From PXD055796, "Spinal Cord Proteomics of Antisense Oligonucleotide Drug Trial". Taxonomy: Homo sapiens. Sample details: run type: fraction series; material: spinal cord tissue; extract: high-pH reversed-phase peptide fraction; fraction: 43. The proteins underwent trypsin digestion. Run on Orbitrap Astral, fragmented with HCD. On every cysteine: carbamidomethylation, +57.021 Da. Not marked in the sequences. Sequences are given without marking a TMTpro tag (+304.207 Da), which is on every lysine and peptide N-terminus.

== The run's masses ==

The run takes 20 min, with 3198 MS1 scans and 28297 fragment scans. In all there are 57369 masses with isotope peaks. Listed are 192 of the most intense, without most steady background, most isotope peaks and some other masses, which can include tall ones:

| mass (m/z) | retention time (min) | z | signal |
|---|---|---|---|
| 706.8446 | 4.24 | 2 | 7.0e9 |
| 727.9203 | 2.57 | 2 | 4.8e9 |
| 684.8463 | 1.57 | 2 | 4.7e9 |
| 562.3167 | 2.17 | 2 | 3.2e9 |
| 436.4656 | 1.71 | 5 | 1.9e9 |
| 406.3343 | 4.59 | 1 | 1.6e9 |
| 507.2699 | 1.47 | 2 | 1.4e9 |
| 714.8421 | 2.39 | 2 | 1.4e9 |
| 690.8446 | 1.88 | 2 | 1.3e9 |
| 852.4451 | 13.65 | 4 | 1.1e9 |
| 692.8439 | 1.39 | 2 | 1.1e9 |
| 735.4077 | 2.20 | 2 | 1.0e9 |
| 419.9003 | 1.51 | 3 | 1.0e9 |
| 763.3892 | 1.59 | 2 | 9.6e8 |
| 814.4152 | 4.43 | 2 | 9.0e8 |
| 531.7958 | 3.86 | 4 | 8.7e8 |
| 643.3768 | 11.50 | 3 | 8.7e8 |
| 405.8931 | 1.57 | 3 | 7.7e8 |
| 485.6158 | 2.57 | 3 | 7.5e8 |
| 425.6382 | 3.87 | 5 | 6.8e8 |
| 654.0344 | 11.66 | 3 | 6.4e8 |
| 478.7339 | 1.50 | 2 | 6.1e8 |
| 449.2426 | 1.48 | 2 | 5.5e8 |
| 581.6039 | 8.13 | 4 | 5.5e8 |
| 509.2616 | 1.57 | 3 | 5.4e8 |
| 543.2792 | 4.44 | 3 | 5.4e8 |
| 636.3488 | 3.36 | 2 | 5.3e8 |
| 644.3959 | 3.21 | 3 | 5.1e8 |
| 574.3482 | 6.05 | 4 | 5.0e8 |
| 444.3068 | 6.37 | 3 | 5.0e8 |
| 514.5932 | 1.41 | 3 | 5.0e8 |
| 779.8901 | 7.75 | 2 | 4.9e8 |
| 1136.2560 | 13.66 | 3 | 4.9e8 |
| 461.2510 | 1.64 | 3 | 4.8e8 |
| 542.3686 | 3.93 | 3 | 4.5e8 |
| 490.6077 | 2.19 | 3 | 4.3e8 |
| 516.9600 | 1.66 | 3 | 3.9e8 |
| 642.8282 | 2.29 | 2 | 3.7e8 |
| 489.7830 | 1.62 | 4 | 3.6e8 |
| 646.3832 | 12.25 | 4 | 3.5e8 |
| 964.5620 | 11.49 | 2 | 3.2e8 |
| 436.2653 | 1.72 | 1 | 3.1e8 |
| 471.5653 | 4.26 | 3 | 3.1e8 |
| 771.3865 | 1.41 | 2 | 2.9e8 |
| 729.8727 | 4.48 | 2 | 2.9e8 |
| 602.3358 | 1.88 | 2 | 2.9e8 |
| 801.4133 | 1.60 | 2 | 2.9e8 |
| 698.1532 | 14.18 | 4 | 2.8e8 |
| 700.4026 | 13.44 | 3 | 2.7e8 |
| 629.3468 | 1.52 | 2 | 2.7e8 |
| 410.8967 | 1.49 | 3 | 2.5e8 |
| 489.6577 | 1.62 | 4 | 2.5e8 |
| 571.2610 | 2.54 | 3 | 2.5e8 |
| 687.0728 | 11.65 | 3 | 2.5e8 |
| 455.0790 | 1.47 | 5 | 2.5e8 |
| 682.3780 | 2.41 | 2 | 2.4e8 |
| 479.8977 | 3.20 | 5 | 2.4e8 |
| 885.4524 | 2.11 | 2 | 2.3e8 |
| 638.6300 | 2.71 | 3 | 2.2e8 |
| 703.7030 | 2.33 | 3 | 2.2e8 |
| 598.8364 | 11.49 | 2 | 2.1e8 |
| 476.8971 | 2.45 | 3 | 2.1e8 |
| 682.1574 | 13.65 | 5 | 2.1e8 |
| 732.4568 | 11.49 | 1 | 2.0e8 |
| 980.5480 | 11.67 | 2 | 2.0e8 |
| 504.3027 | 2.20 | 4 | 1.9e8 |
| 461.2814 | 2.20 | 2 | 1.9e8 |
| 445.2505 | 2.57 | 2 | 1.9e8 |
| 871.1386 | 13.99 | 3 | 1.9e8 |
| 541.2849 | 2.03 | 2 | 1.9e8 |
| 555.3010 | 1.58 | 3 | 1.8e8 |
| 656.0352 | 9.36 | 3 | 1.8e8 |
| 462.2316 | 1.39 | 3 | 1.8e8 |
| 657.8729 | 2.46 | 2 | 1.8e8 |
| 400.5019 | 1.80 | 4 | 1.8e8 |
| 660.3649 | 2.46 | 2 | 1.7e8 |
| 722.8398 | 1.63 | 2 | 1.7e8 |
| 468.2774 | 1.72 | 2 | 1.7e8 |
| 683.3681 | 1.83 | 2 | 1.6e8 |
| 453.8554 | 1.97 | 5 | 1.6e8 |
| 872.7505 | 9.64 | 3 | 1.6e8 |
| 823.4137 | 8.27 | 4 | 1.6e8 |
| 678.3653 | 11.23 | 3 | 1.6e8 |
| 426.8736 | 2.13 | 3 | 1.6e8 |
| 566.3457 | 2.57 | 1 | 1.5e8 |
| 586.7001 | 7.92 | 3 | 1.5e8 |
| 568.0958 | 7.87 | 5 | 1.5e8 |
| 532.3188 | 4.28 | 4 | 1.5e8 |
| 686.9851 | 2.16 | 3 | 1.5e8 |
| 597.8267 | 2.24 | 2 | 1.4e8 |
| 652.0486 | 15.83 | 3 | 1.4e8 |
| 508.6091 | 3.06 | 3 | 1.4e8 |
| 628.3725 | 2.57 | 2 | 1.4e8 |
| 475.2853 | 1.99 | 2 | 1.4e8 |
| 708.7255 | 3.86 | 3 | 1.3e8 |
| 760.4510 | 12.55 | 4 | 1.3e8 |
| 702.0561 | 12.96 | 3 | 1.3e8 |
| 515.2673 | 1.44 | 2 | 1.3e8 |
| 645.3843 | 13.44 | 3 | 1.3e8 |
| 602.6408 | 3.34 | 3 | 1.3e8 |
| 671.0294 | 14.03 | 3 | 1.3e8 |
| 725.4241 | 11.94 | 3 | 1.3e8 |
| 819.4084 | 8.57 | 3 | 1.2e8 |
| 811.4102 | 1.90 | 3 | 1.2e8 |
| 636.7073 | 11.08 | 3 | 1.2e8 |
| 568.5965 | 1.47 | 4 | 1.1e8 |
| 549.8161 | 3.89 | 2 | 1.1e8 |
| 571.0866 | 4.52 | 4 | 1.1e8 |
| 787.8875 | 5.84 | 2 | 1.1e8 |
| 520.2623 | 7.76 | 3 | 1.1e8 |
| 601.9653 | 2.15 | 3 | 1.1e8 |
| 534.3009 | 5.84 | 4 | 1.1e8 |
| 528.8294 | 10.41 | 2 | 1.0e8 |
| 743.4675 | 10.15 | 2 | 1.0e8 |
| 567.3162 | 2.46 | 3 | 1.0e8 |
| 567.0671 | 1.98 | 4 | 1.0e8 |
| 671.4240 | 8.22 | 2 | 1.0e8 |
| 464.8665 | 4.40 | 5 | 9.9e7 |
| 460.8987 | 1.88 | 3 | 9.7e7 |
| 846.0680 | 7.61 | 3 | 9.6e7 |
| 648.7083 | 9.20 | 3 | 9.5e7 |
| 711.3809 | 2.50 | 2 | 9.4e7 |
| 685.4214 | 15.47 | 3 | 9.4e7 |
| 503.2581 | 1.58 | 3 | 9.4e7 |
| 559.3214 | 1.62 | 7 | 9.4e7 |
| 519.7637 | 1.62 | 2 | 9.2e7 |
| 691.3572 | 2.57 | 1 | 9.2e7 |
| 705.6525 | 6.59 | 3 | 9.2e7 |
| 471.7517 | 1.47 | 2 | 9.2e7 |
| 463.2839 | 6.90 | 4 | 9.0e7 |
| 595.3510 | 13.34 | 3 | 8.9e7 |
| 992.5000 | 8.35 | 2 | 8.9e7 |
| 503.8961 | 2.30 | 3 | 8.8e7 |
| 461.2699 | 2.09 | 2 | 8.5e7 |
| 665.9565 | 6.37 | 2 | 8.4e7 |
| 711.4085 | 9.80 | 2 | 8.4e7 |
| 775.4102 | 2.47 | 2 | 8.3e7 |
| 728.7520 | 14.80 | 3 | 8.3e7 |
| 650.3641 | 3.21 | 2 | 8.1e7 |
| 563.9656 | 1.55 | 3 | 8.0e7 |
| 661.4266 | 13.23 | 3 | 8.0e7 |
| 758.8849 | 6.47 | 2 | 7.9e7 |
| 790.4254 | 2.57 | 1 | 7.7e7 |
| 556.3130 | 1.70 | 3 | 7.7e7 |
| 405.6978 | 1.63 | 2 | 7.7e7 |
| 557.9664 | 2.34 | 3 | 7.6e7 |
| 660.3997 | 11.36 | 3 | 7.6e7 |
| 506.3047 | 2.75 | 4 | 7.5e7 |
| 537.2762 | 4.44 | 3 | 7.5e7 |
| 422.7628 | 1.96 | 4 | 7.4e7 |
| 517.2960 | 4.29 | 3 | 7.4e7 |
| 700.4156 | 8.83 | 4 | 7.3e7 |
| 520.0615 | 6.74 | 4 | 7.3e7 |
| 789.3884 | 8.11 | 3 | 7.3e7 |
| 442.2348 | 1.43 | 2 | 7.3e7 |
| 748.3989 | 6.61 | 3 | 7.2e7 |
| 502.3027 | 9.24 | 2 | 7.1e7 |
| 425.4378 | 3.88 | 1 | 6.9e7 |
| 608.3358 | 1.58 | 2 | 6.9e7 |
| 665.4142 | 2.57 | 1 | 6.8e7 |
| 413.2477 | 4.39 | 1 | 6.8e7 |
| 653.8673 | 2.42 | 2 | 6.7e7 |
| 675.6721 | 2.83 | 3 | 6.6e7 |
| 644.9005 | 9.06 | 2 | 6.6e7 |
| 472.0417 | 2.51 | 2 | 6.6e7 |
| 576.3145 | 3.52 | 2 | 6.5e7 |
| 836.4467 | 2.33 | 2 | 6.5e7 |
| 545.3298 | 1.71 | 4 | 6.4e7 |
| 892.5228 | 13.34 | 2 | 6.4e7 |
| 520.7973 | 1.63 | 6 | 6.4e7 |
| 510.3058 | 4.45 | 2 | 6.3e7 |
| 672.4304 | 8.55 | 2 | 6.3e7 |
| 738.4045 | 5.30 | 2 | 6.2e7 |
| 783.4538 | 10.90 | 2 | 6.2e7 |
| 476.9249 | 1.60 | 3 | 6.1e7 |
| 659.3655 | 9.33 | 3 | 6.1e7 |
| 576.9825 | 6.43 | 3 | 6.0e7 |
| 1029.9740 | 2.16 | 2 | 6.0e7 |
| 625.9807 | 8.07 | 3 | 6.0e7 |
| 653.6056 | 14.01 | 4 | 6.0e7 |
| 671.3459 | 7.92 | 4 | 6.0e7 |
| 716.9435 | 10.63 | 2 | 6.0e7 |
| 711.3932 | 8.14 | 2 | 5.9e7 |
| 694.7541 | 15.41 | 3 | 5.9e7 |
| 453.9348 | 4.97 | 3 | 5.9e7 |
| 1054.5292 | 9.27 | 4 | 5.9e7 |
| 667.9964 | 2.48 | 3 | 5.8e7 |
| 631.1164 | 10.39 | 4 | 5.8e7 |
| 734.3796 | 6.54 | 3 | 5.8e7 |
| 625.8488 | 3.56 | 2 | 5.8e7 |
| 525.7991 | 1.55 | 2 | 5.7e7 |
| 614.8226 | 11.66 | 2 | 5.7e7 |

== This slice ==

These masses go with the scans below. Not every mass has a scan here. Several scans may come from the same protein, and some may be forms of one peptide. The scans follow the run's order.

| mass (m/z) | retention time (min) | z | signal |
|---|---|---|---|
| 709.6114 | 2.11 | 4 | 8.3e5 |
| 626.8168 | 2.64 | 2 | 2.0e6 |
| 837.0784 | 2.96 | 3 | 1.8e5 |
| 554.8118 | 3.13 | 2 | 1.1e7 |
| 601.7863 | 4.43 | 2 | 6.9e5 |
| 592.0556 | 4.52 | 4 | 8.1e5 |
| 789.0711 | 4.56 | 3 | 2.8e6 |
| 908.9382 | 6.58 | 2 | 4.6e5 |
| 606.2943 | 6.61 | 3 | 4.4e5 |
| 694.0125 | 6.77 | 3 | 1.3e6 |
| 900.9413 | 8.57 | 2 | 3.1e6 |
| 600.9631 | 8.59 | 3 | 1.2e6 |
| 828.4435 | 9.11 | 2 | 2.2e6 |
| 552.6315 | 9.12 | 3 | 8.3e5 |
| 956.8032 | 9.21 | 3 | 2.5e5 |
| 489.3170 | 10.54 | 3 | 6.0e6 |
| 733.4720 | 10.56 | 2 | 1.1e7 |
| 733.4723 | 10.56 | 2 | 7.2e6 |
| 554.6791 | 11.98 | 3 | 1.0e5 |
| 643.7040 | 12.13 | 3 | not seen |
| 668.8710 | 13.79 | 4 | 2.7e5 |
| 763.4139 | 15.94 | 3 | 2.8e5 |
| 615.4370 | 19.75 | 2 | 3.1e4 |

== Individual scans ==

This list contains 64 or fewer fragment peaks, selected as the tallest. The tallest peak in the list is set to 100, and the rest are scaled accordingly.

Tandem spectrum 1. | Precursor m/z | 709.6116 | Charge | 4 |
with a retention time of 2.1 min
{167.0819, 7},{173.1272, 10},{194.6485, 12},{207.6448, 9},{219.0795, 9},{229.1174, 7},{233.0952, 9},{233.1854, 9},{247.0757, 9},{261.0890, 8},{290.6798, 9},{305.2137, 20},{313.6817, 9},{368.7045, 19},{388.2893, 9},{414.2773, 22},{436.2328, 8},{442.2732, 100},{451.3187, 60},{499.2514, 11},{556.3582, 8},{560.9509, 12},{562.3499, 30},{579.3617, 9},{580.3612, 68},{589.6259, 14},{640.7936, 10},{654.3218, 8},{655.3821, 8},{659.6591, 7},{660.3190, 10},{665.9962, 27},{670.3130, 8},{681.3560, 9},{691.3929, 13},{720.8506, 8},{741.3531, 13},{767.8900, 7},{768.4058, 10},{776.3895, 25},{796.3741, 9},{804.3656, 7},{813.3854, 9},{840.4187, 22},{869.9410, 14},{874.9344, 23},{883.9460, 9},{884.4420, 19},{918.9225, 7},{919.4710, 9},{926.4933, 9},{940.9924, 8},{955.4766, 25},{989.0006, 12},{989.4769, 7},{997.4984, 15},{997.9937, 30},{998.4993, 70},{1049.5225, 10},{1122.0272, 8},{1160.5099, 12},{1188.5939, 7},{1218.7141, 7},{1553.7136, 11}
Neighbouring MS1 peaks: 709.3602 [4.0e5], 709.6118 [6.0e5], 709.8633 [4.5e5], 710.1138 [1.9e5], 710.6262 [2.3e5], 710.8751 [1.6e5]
Assigned peaks:
y1 +K: 451.3187
y2 +E: 580.3612
y2^2: 290.6798
y5 +DME: 955.4766
y13^2: 919.4710
b1 +H: 442.2732
b3^2 +PS: 313.6817
b6 +QQD: 997.4984
b6^2: 499.2514
b11^2: 776.3895
b12^2 +Q: 840.4187
b13^2 +S: 883.9460
b13^3: 589.6259
b15^2 +LD: 997.9937
y2-H2O: 562.3499
y3-H2O: 691.3929
b4-H2O^2: 368.7045
b11-NH3^2: 767.8900
b13-H2O^2: 874.9344
b15-H2O^2: 989.0006
b15-NH3^2: 989.4769
a1: 414.2773
DM-CO internal: 219.0795
LD internal: 229.1174
ME-CO internal: 233.0952
DM internal: 247.0757
ME internal: 261.0890
intact tag: 305.2137
b13^2 M+1: 884.4420
b15^2 M+1: 998.4993
Top hit: HPSQQDTRPAEQSLDMEEK as its M+1 isotope (confidence 99%)

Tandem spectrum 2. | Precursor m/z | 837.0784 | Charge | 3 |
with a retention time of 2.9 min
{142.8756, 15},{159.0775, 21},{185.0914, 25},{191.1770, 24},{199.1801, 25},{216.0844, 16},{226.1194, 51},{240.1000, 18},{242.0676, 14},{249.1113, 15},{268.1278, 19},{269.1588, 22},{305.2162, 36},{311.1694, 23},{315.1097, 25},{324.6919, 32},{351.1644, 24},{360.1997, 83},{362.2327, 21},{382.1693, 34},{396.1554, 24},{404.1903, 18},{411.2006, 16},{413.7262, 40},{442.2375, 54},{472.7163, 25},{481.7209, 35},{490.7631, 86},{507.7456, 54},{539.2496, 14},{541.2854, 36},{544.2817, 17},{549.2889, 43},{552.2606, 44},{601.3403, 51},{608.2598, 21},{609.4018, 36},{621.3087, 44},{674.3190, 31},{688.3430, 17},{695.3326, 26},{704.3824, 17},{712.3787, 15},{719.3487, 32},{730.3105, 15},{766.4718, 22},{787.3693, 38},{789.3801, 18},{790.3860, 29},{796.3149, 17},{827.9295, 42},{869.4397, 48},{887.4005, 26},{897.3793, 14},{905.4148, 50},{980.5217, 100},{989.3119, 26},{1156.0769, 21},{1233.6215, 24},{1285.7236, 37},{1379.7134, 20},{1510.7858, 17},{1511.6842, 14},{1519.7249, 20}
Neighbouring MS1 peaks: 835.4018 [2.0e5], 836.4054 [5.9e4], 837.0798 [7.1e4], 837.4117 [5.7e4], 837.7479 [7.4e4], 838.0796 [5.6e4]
Assigned peaks:
y3 +GQR: 360.1997
y6 +GLA: 601.3403
y8^2 +PQ: 413.7262
y9^2 +G: 442.2375
y10 +P: 980.5217
y10^2: 490.7631
b1 +G: 362.2327
Top hit: GEPGDDGPSGAEGPPGPQGLAGQR as its M+2 isotope (confidence 40%)

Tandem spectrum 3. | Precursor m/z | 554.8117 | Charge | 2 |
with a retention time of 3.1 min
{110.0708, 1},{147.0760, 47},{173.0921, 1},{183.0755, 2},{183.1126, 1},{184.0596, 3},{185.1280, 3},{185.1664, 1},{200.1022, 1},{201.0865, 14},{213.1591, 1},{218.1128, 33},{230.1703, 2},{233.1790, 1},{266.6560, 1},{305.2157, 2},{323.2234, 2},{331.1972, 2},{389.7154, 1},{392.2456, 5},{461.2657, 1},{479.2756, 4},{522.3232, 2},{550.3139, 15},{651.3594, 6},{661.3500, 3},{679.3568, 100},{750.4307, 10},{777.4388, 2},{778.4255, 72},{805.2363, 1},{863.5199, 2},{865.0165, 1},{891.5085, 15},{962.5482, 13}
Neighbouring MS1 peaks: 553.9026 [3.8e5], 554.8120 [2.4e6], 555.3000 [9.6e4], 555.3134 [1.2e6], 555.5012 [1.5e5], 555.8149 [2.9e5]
Assigned peaks:
y1 +Q: 147.0760
y2 +A: 218.1128
y3 +I: 331.1972
b1 +S: 392.2456
b2 +S: 479.2756
b3 +A: 550.3139
b4 +E: 679.3568
b5 +V: 778.4255
b6 +I: 891.5085
b7 +A: 962.5482
y2-H2O: 200.1022
y2-NH3: 201.0865
b2-H2O: 461.2657
b4-H2O: 661.3500
a3: 522.3232
a4: 651.3594
a5: 750.4307
a6: 863.5199
IA internal: 185.1280
VI-CO internal: 185.1664
VI internal: 213.1591
intact tag: 305.2157
Top hit: SSAEVIAQ (confidence 99%)

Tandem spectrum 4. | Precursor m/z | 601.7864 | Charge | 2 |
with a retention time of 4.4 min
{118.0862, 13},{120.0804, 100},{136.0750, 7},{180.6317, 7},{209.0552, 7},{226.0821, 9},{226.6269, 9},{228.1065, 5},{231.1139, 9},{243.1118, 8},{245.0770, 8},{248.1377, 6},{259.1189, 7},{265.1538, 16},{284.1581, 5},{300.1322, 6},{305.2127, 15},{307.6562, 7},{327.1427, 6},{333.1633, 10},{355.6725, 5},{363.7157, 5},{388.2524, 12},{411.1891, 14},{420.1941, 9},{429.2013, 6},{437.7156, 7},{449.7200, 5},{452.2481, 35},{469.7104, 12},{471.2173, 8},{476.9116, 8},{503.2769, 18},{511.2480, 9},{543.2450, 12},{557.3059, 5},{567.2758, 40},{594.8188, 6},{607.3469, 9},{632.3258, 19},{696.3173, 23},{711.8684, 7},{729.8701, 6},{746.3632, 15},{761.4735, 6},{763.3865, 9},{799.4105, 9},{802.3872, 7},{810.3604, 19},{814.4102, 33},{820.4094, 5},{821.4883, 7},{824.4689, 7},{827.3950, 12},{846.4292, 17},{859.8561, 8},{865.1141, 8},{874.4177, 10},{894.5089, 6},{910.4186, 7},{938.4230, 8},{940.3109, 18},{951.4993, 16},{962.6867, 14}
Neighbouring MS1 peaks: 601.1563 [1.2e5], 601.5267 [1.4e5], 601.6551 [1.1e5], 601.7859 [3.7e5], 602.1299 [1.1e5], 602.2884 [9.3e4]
Assigned peaks:
y1 +V: 118.0862
y2 +F: 265.1538
b1 +M(ox): 452.2481
b2 +D: 567.2758
b3 +E: 696.3173
b4 +N: 810.3604
b5 +Q: 938.4230
b2-CH4SO: 503.2769
b4-CH4SO: 746.3632
b5-CH4SO: 874.4177
a5: 910.4186
F immonium: 120.0804
intact tag: 305.2127
Top hit: M(ox)DENQFV (confidence 99%)

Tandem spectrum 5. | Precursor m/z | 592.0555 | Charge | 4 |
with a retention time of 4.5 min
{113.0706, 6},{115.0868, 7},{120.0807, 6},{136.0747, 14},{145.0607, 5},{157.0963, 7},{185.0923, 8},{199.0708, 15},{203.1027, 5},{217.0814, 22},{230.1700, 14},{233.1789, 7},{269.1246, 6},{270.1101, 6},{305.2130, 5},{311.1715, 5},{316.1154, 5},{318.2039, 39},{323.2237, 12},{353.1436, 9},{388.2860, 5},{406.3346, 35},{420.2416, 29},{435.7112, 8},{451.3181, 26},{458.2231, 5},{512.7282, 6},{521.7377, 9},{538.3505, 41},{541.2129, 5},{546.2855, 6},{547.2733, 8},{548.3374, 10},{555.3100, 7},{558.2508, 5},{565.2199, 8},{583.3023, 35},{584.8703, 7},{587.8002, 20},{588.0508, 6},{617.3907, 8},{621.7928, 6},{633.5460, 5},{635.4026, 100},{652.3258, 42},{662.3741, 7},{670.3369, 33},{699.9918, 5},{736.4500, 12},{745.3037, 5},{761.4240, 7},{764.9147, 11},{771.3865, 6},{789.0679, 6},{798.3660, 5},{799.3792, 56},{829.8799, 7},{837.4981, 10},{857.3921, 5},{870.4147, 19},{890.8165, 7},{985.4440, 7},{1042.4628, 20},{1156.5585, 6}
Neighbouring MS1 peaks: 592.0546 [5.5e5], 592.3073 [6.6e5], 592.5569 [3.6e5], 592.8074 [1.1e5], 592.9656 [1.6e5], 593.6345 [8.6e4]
Assigned peaks:
y1 +K: 451.3181
y2 +S: 538.3505
y3 +P: 635.4026
y3^2: 318.2039
y4 +T: 736.4500
y5 +T: 837.4981
b1 +D: 420.2416
b2 +Y: 583.3023
b3 +S: 670.3369
b4 +E: 799.3792
b5 +A: 870.4147
b6 +D: 985.4440
b7 +G: 1042.4628
y3-H2O: 617.3907
b3-H2O: 652.3258
a2: 555.3100
a4: 771.3865
PS-CO internal: 157.0963
PS internal: 185.0923
SE-H2O internal: 199.0708
TT internal: 203.1027
SE internal: 217.0814
EAD internal: 316.1154
Y immonium: 136.0747
intact tag: 305.2130
Top hit: DYSEADGLSERTTPSK as its M+1 isotope (confidence 90%)

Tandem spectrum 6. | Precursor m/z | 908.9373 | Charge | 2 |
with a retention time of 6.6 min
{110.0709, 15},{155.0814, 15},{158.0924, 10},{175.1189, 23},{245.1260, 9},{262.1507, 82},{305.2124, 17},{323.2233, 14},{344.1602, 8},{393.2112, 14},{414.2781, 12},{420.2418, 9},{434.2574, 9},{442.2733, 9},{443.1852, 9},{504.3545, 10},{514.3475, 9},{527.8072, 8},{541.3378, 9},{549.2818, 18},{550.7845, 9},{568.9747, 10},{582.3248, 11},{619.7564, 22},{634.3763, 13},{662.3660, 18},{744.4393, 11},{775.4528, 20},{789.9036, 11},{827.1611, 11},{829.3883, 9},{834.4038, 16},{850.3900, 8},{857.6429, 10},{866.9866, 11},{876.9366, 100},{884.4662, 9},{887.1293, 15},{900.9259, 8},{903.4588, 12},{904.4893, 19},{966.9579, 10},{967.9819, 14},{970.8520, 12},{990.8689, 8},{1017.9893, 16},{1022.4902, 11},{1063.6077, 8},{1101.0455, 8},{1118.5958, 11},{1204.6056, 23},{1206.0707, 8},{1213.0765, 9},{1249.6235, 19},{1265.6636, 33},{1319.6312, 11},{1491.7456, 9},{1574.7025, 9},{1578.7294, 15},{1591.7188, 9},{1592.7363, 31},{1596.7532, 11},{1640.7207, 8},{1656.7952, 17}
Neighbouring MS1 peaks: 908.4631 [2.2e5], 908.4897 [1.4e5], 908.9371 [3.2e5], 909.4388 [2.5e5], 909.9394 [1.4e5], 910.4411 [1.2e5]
Assigned peaks:
y1 +R: 175.1189
y2 +S: 262.1507
b1 +E: 434.2574
b2 +D: 549.2818
b3 +I: 662.3660
b4 +L: 775.4528
b5 +E: 904.4893
y1-NH3: 158.0924
y2-NH3: 245.1260
a3: 634.3763
p-CH4SO^2: 876.9366
intact tag: 305.2124
Top hit: EDILENQFM(ox)DSR (confidence 99%)

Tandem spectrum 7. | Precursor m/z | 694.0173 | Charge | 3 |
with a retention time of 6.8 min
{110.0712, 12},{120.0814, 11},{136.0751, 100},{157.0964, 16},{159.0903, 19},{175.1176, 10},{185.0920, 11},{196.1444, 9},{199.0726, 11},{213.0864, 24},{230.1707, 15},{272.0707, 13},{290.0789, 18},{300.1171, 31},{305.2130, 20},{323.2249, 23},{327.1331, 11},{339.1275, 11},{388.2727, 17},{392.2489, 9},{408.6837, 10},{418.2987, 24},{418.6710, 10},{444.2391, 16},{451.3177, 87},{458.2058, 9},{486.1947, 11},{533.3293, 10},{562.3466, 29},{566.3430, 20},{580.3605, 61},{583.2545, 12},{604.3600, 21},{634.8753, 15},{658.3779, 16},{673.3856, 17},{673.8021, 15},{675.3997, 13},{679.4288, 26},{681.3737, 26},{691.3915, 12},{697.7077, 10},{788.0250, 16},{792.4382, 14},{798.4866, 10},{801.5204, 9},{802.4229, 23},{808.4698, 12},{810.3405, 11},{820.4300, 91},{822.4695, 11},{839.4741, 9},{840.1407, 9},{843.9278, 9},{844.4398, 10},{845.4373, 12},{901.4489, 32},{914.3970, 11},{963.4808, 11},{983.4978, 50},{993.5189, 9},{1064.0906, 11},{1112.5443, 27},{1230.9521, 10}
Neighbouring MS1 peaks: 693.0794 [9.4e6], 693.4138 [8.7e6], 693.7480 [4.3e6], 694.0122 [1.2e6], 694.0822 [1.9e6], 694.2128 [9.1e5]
Assigned peaks:
y1 +K: 451.3177
y2 +E: 580.3605
y3 +V: 679.4288
y4 +E: 808.4698
b1 +L: 418.2987
b2 +D: 533.3293
b3 +A: 604.3600
b4 +S: 691.3915
b5 +E: 820.4300
b6 +Y: 983.4978
b7 +E: 1112.5443
y2-H2O: 562.3466
b4-H2O: 673.3856
b5-H2O: 802.4229
a5: 792.4382
EC-H2O internal: 272.0707
EC internal: 290.0789
Y immonium: 136.0751
intact tag: 305.2130
Top hit: LDASEYECEVEK (confidence 99%)

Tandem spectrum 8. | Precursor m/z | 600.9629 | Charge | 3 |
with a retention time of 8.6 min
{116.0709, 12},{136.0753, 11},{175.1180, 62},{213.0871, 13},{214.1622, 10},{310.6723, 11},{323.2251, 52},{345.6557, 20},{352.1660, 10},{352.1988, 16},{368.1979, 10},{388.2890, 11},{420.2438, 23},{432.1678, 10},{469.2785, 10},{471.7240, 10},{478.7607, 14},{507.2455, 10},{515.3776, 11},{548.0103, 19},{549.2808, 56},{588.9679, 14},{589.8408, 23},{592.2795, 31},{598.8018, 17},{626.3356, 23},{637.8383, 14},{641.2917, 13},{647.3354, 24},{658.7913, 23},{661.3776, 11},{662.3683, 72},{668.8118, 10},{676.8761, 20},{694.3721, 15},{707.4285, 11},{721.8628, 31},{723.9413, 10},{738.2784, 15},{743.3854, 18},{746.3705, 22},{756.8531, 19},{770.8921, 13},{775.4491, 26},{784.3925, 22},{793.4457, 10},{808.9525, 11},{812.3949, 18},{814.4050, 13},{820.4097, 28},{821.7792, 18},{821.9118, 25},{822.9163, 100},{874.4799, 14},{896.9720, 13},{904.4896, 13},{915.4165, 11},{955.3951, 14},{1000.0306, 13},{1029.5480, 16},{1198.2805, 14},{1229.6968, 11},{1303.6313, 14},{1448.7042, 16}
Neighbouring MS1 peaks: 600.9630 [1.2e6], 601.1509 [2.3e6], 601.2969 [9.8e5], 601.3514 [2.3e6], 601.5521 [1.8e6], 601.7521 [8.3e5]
Against scan 6, this peptide measures about 15.99 Da lighter. The peaks in common include scan 6's b2, b3, b4, b5 and y1.
Assigned peaks:
y1 +R: 175.1180
b2 +ED: 549.2808
b3 +I: 662.3683
b4 +L: 775.4491
b5 +E: 904.4896
Top hit: EDILENQFMDSR (confidence 90%)

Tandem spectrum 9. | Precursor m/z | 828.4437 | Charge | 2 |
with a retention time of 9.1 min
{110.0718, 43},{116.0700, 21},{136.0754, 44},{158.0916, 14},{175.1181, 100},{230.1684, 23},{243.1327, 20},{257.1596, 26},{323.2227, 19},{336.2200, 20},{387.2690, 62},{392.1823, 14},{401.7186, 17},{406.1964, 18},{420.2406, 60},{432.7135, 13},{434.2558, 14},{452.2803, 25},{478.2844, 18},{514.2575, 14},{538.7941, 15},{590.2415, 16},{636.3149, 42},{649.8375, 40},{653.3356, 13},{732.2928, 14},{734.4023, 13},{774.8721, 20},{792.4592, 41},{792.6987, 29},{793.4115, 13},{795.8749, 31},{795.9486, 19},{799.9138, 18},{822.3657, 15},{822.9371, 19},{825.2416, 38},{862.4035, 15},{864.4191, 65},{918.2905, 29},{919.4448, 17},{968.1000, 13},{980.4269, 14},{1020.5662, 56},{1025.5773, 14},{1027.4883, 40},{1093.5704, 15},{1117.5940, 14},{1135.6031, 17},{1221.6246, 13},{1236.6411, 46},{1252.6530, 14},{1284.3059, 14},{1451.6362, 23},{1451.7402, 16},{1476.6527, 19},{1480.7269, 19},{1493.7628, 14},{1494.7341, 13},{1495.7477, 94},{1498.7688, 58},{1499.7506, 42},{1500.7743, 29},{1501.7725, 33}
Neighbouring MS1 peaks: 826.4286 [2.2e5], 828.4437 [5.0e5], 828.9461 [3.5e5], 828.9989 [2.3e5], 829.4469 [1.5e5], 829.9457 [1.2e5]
Assigned peaks:
y1 +R: 175.1181
y3 +IV: 387.2690
y6 +YLE: 792.4592
y8 +VE: 1020.5662
y9 +D: 1135.6031
y10 +T: 1236.6411
b1 +D: 420.2406
b3 +TD: 636.3149
b5 +VE: 864.4191
b6 +Y: 1027.4883
y1-NH3: 158.0916
y2-NH3: 257.1596
y9-H2O: 1117.5940
VEY internal: 392.1823
EYL internal: 406.1964
Y immonium: 136.0754
Top hit: DTDVEYLEIVR (confidence 99%)

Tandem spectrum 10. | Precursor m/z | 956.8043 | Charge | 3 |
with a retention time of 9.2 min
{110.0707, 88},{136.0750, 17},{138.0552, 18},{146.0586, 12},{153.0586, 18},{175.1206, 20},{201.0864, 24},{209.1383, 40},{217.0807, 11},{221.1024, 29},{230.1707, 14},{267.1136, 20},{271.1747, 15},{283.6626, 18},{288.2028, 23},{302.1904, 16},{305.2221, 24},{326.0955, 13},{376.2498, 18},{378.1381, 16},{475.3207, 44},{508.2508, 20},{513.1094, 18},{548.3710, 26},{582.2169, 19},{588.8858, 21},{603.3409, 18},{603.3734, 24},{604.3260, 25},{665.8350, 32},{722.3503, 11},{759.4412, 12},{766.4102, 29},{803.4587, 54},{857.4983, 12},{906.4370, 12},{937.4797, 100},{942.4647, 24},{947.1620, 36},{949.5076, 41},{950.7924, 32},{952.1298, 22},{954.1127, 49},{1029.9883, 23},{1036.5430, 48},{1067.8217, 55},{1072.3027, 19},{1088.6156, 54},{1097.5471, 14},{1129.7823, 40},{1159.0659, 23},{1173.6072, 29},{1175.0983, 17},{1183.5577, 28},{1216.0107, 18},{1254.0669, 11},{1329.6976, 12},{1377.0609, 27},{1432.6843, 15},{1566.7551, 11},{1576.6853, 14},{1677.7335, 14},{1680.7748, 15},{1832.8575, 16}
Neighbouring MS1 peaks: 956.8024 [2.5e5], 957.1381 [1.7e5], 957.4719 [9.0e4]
Assigned peaks:
y1 +R: 175.1206
y2 +L: 288.2028
y5 +VSE: 603.3409
y6 +Y: 766.4102
y8 +GN: 937.4797
y9 +V: 1036.5430
y10 +H: 1173.6072
b1 +A: 376.2498
b2 +V: 475.3207
b3 +Q: 603.3734
b5 +AE: 803.4587
b12: 1566.7551
b14 +EH: 1832.8575
y2-NH3: 271.1747
p-H2O^3: 950.7924
H immonium: 110.0707
Y immonium: 136.0750
Top hit: AVQAELGDYDAEEHVGNYVSELR (confidence 99%)

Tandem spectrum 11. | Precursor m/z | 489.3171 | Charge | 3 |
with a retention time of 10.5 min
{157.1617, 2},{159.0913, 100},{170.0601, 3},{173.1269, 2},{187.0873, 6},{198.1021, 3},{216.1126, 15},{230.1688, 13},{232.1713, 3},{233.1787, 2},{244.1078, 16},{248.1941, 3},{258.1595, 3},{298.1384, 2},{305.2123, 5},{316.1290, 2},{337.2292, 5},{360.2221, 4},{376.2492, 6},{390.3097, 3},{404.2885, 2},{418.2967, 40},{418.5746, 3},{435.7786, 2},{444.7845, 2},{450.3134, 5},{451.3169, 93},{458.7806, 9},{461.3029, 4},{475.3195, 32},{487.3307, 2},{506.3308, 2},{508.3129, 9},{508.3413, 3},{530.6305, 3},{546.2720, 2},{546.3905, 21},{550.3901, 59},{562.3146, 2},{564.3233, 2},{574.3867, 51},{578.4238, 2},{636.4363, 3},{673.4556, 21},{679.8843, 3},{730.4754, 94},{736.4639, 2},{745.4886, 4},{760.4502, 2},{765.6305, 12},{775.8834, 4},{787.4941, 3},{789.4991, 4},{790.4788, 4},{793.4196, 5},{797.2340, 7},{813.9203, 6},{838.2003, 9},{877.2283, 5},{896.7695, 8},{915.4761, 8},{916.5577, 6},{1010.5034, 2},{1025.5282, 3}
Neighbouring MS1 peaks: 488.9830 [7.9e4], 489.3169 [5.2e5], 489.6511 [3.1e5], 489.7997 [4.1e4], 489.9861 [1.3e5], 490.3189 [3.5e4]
Assigned peaks:
y1 +K: 451.3169
y2 +V: 550.3901
y3 +W: 736.4639
b1 +I: 418.2967
b2 +G: 475.3195
b3 +V: 574.3867
b4 +V: 673.4556
b5 +G: 730.4754
b6 +W: 916.5577
y3-NH3^2: 360.2221
a3: 546.3905
GW-CO internal: 216.1126
GW internal: 244.1078
W immonium: 159.0913
intact tag: 305.2123
Top hit: IGVVGWVK (confidence 99%)

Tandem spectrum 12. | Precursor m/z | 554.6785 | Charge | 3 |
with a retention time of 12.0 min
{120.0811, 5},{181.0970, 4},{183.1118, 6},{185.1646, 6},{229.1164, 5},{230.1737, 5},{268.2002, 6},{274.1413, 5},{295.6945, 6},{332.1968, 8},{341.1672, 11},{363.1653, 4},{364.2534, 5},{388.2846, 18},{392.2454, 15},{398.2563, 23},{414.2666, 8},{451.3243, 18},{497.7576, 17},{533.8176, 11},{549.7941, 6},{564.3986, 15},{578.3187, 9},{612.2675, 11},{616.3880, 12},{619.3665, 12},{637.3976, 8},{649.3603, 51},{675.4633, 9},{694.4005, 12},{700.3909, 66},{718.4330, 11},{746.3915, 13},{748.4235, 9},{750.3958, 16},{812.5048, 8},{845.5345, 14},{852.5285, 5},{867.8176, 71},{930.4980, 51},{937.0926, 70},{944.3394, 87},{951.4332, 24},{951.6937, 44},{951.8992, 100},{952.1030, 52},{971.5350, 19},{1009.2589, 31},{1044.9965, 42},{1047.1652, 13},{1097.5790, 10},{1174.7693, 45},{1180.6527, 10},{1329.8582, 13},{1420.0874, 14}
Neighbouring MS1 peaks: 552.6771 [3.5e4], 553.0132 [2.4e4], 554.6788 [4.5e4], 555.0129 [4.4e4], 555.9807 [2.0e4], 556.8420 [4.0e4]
Assigned peaks: no ion series assigned
Top hit: unassigned

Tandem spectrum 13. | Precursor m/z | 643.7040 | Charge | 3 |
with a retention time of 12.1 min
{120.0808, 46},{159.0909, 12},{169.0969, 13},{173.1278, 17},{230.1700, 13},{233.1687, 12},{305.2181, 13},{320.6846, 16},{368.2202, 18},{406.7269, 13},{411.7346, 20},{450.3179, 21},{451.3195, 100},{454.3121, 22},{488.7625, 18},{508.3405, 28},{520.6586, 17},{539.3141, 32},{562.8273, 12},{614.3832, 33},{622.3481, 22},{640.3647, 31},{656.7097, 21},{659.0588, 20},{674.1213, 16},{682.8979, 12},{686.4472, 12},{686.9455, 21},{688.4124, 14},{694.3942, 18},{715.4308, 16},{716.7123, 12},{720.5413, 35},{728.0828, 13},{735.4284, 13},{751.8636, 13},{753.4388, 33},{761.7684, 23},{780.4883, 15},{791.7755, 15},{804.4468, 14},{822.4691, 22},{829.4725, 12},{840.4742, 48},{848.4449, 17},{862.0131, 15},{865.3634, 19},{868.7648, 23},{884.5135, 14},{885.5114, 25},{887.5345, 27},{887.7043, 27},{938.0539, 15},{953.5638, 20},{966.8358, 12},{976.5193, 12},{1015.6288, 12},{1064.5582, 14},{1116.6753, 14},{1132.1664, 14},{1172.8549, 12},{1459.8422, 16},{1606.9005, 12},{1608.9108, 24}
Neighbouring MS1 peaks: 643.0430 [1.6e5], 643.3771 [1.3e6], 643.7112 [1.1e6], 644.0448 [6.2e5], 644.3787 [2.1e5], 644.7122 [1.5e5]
Assigned peaks:
y1 +K: 451.3195
y2 +Y: 614.3832
y3 +T: 715.4308
y4 +N: 829.4725
b2 +YA: 539.3141
b3 +T: 640.3647
b4 +L: 753.4388
b5 +S: 840.4742
b6 +L: 953.5638
y4-NH3^2: 406.7269
b3-H2O: 622.3481
b4-H2O: 735.4284
b5-H2O: 822.4691
F immonium: 120.0808
Top hit: YATLSLFNTYK (confidence 99%)

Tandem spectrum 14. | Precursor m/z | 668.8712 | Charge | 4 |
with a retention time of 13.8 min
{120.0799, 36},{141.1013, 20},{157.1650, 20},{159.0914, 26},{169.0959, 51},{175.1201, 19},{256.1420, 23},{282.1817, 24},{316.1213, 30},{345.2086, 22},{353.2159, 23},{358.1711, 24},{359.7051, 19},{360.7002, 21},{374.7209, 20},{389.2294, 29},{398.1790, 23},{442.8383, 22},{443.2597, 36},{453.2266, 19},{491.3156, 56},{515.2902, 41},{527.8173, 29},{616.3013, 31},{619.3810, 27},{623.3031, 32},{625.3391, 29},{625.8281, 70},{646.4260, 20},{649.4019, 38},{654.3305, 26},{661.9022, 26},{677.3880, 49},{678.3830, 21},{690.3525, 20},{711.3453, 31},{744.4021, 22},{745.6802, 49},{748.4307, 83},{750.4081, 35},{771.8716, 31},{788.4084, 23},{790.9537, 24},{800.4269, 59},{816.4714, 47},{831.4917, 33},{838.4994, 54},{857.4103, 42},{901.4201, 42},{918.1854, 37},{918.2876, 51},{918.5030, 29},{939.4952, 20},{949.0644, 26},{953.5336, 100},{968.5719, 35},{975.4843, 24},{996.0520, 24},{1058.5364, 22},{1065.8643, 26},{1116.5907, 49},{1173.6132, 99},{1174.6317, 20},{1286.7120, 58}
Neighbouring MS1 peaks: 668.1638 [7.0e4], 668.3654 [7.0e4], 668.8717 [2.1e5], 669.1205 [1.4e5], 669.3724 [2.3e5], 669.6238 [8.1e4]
Assigned peaks:
y1 +R: 175.1201
y7: 816.4714
y8 +H: 953.5336
y9 +Y: 1116.5907
y10 +G: 1173.6132
y11 +L: 1286.7120
y14^2 +AAA: 750.4081
b2 +VS: 491.3156
b3 +W: 677.3880
b4 +A: 748.4307
a3: 649.4019
PAL internal: 282.1817
APAL internal: 353.2159
F immonium: 120.0799
W immonium: 159.0914
Top hit: VSWAPALGSAAALGYHVQFGPLR (confidence 90%)

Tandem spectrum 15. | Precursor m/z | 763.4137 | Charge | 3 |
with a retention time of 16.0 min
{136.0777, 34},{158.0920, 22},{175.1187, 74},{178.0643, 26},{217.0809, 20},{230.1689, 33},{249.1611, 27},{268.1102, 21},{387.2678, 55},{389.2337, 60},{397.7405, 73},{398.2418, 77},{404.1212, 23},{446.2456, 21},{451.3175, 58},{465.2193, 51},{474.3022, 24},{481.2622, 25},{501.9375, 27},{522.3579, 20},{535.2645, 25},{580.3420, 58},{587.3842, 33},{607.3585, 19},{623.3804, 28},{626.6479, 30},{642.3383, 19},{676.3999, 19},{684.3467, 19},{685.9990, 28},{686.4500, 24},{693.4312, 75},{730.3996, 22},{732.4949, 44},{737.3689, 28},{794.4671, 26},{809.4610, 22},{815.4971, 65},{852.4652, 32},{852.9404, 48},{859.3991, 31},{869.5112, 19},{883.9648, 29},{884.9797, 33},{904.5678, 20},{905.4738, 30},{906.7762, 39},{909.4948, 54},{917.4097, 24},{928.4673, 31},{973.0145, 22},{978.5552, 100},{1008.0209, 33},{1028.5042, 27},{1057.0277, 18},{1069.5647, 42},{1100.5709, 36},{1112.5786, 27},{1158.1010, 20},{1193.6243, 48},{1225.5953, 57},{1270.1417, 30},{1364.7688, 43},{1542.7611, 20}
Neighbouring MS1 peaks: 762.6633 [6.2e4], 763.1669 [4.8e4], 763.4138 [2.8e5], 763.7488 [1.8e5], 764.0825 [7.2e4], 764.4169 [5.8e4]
Assigned peaks:
y1 +R: 175.1187
y3 +VI: 387.2678
y4 +S: 474.3022
y5 +L: 587.3842
y6 +V: 686.4500
y7 +E: 815.4971
y8 +Y: 978.5552
b2 +FQ: 580.3420
b3 +L: 693.4312
b4 +T: 794.4671
b5 +D: 909.4948
y1-NH3: 158.0920
y8-NH3^2: 481.2622
b3-NH3: 676.3999
DCQ internal: 404.1212
Y immonium: 136.0777
Top hit: FQLTDCQIYEVLSVIR (confidence 99%)

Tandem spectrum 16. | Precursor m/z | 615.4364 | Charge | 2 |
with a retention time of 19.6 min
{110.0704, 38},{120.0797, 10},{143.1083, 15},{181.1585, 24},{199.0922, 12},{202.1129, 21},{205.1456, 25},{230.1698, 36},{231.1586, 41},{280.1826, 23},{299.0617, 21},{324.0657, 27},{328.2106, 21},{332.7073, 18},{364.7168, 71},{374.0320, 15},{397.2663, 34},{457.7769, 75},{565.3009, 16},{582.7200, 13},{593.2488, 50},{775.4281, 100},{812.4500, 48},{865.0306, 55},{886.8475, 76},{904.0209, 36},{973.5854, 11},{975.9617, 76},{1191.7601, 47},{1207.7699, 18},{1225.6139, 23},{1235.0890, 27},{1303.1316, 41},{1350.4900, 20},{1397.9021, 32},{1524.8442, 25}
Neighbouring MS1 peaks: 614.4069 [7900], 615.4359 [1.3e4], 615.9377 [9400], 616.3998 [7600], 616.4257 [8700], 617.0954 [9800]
Assigned peaks: no ion series assigned
Top hit: none found

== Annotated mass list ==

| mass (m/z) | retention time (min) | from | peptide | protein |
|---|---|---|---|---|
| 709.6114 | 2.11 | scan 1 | HPSQQDTRPAEQSLDMEEK as its M+1 isotope | EPB41L1 |
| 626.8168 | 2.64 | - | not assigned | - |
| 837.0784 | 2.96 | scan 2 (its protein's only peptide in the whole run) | GEPGDDGPSGAEGPPGPQGLAGQR as its M+2 isotope (only a guess) | COL2A1, if the peptide is right (rests on one peptide) |
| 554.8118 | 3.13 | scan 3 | SSAEVIAQ | DPYSL2 |
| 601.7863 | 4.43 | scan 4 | M(ox)DENQFV | DPYSL2 (or a close relative) |
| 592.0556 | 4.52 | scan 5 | DYSEADGLSERTTPSK as its M+1 isotope | EPB41L1 |
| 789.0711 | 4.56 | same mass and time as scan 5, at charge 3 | DYSEADGLSERTTPSK as its M+1 isotope | EPB41L1 |
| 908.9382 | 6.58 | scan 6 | EDILENQFM(ox)DSR | GSTM2 |
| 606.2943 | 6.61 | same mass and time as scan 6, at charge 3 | EDILENQFM(ox)DSR | GSTM2 |
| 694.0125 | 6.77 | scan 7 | LDASEYECEVEK | EPB41L1 |
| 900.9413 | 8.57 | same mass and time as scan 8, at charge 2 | EDILENQFMDSR | GSTM2 |
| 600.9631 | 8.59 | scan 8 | EDILENQFMDSR | GSTM2 |
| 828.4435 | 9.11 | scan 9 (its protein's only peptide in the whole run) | DTDVEYLEIVR | LGI1 (rests on one peptide) |
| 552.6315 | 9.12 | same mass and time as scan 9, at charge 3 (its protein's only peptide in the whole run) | DTDVEYLEIVR | LGI1 (rests on one peptide) |
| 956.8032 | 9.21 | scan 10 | AVQAELGDYDAEEHVGNYVSELR | EPB41L1 |
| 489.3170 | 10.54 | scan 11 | IGVVGWVK | ACYP2 |
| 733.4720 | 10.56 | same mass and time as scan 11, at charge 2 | IGVVGWVK | ACYP2 |
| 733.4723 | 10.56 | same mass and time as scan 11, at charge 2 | IGVVGWVK | ACYP2 |
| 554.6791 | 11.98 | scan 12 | not assigned | - |
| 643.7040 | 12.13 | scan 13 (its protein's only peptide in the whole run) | YATLSLFNTYK | PRRC2C (rests on one peptide) |
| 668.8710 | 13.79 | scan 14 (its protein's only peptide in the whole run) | VSWAPALGSAAALGYHVQFGPLR | VWA1 (rests on one peptide) |
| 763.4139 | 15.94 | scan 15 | FQLTDCQIYEVLSVIR | DPYSL2 |
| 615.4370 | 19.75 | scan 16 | not assigned | - |

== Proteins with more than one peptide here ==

- Scans 1, 5, 7 and 10: 4 peptides of Band 4.1-like protein 1 (EPB41L1, Q9H4G0). These scans cover residues 48-82, 104-115 and 219-241 of its 881 residues.
- Scans 3, 4 and 15: 3 peptides of Dihydropyrimidinase-related protein 2 (DPYSL2, Q16555). These scans cover residues 174-189, 259-266 and 375-381 of its 572 residues. 1 of the peptides could also come from a close relative.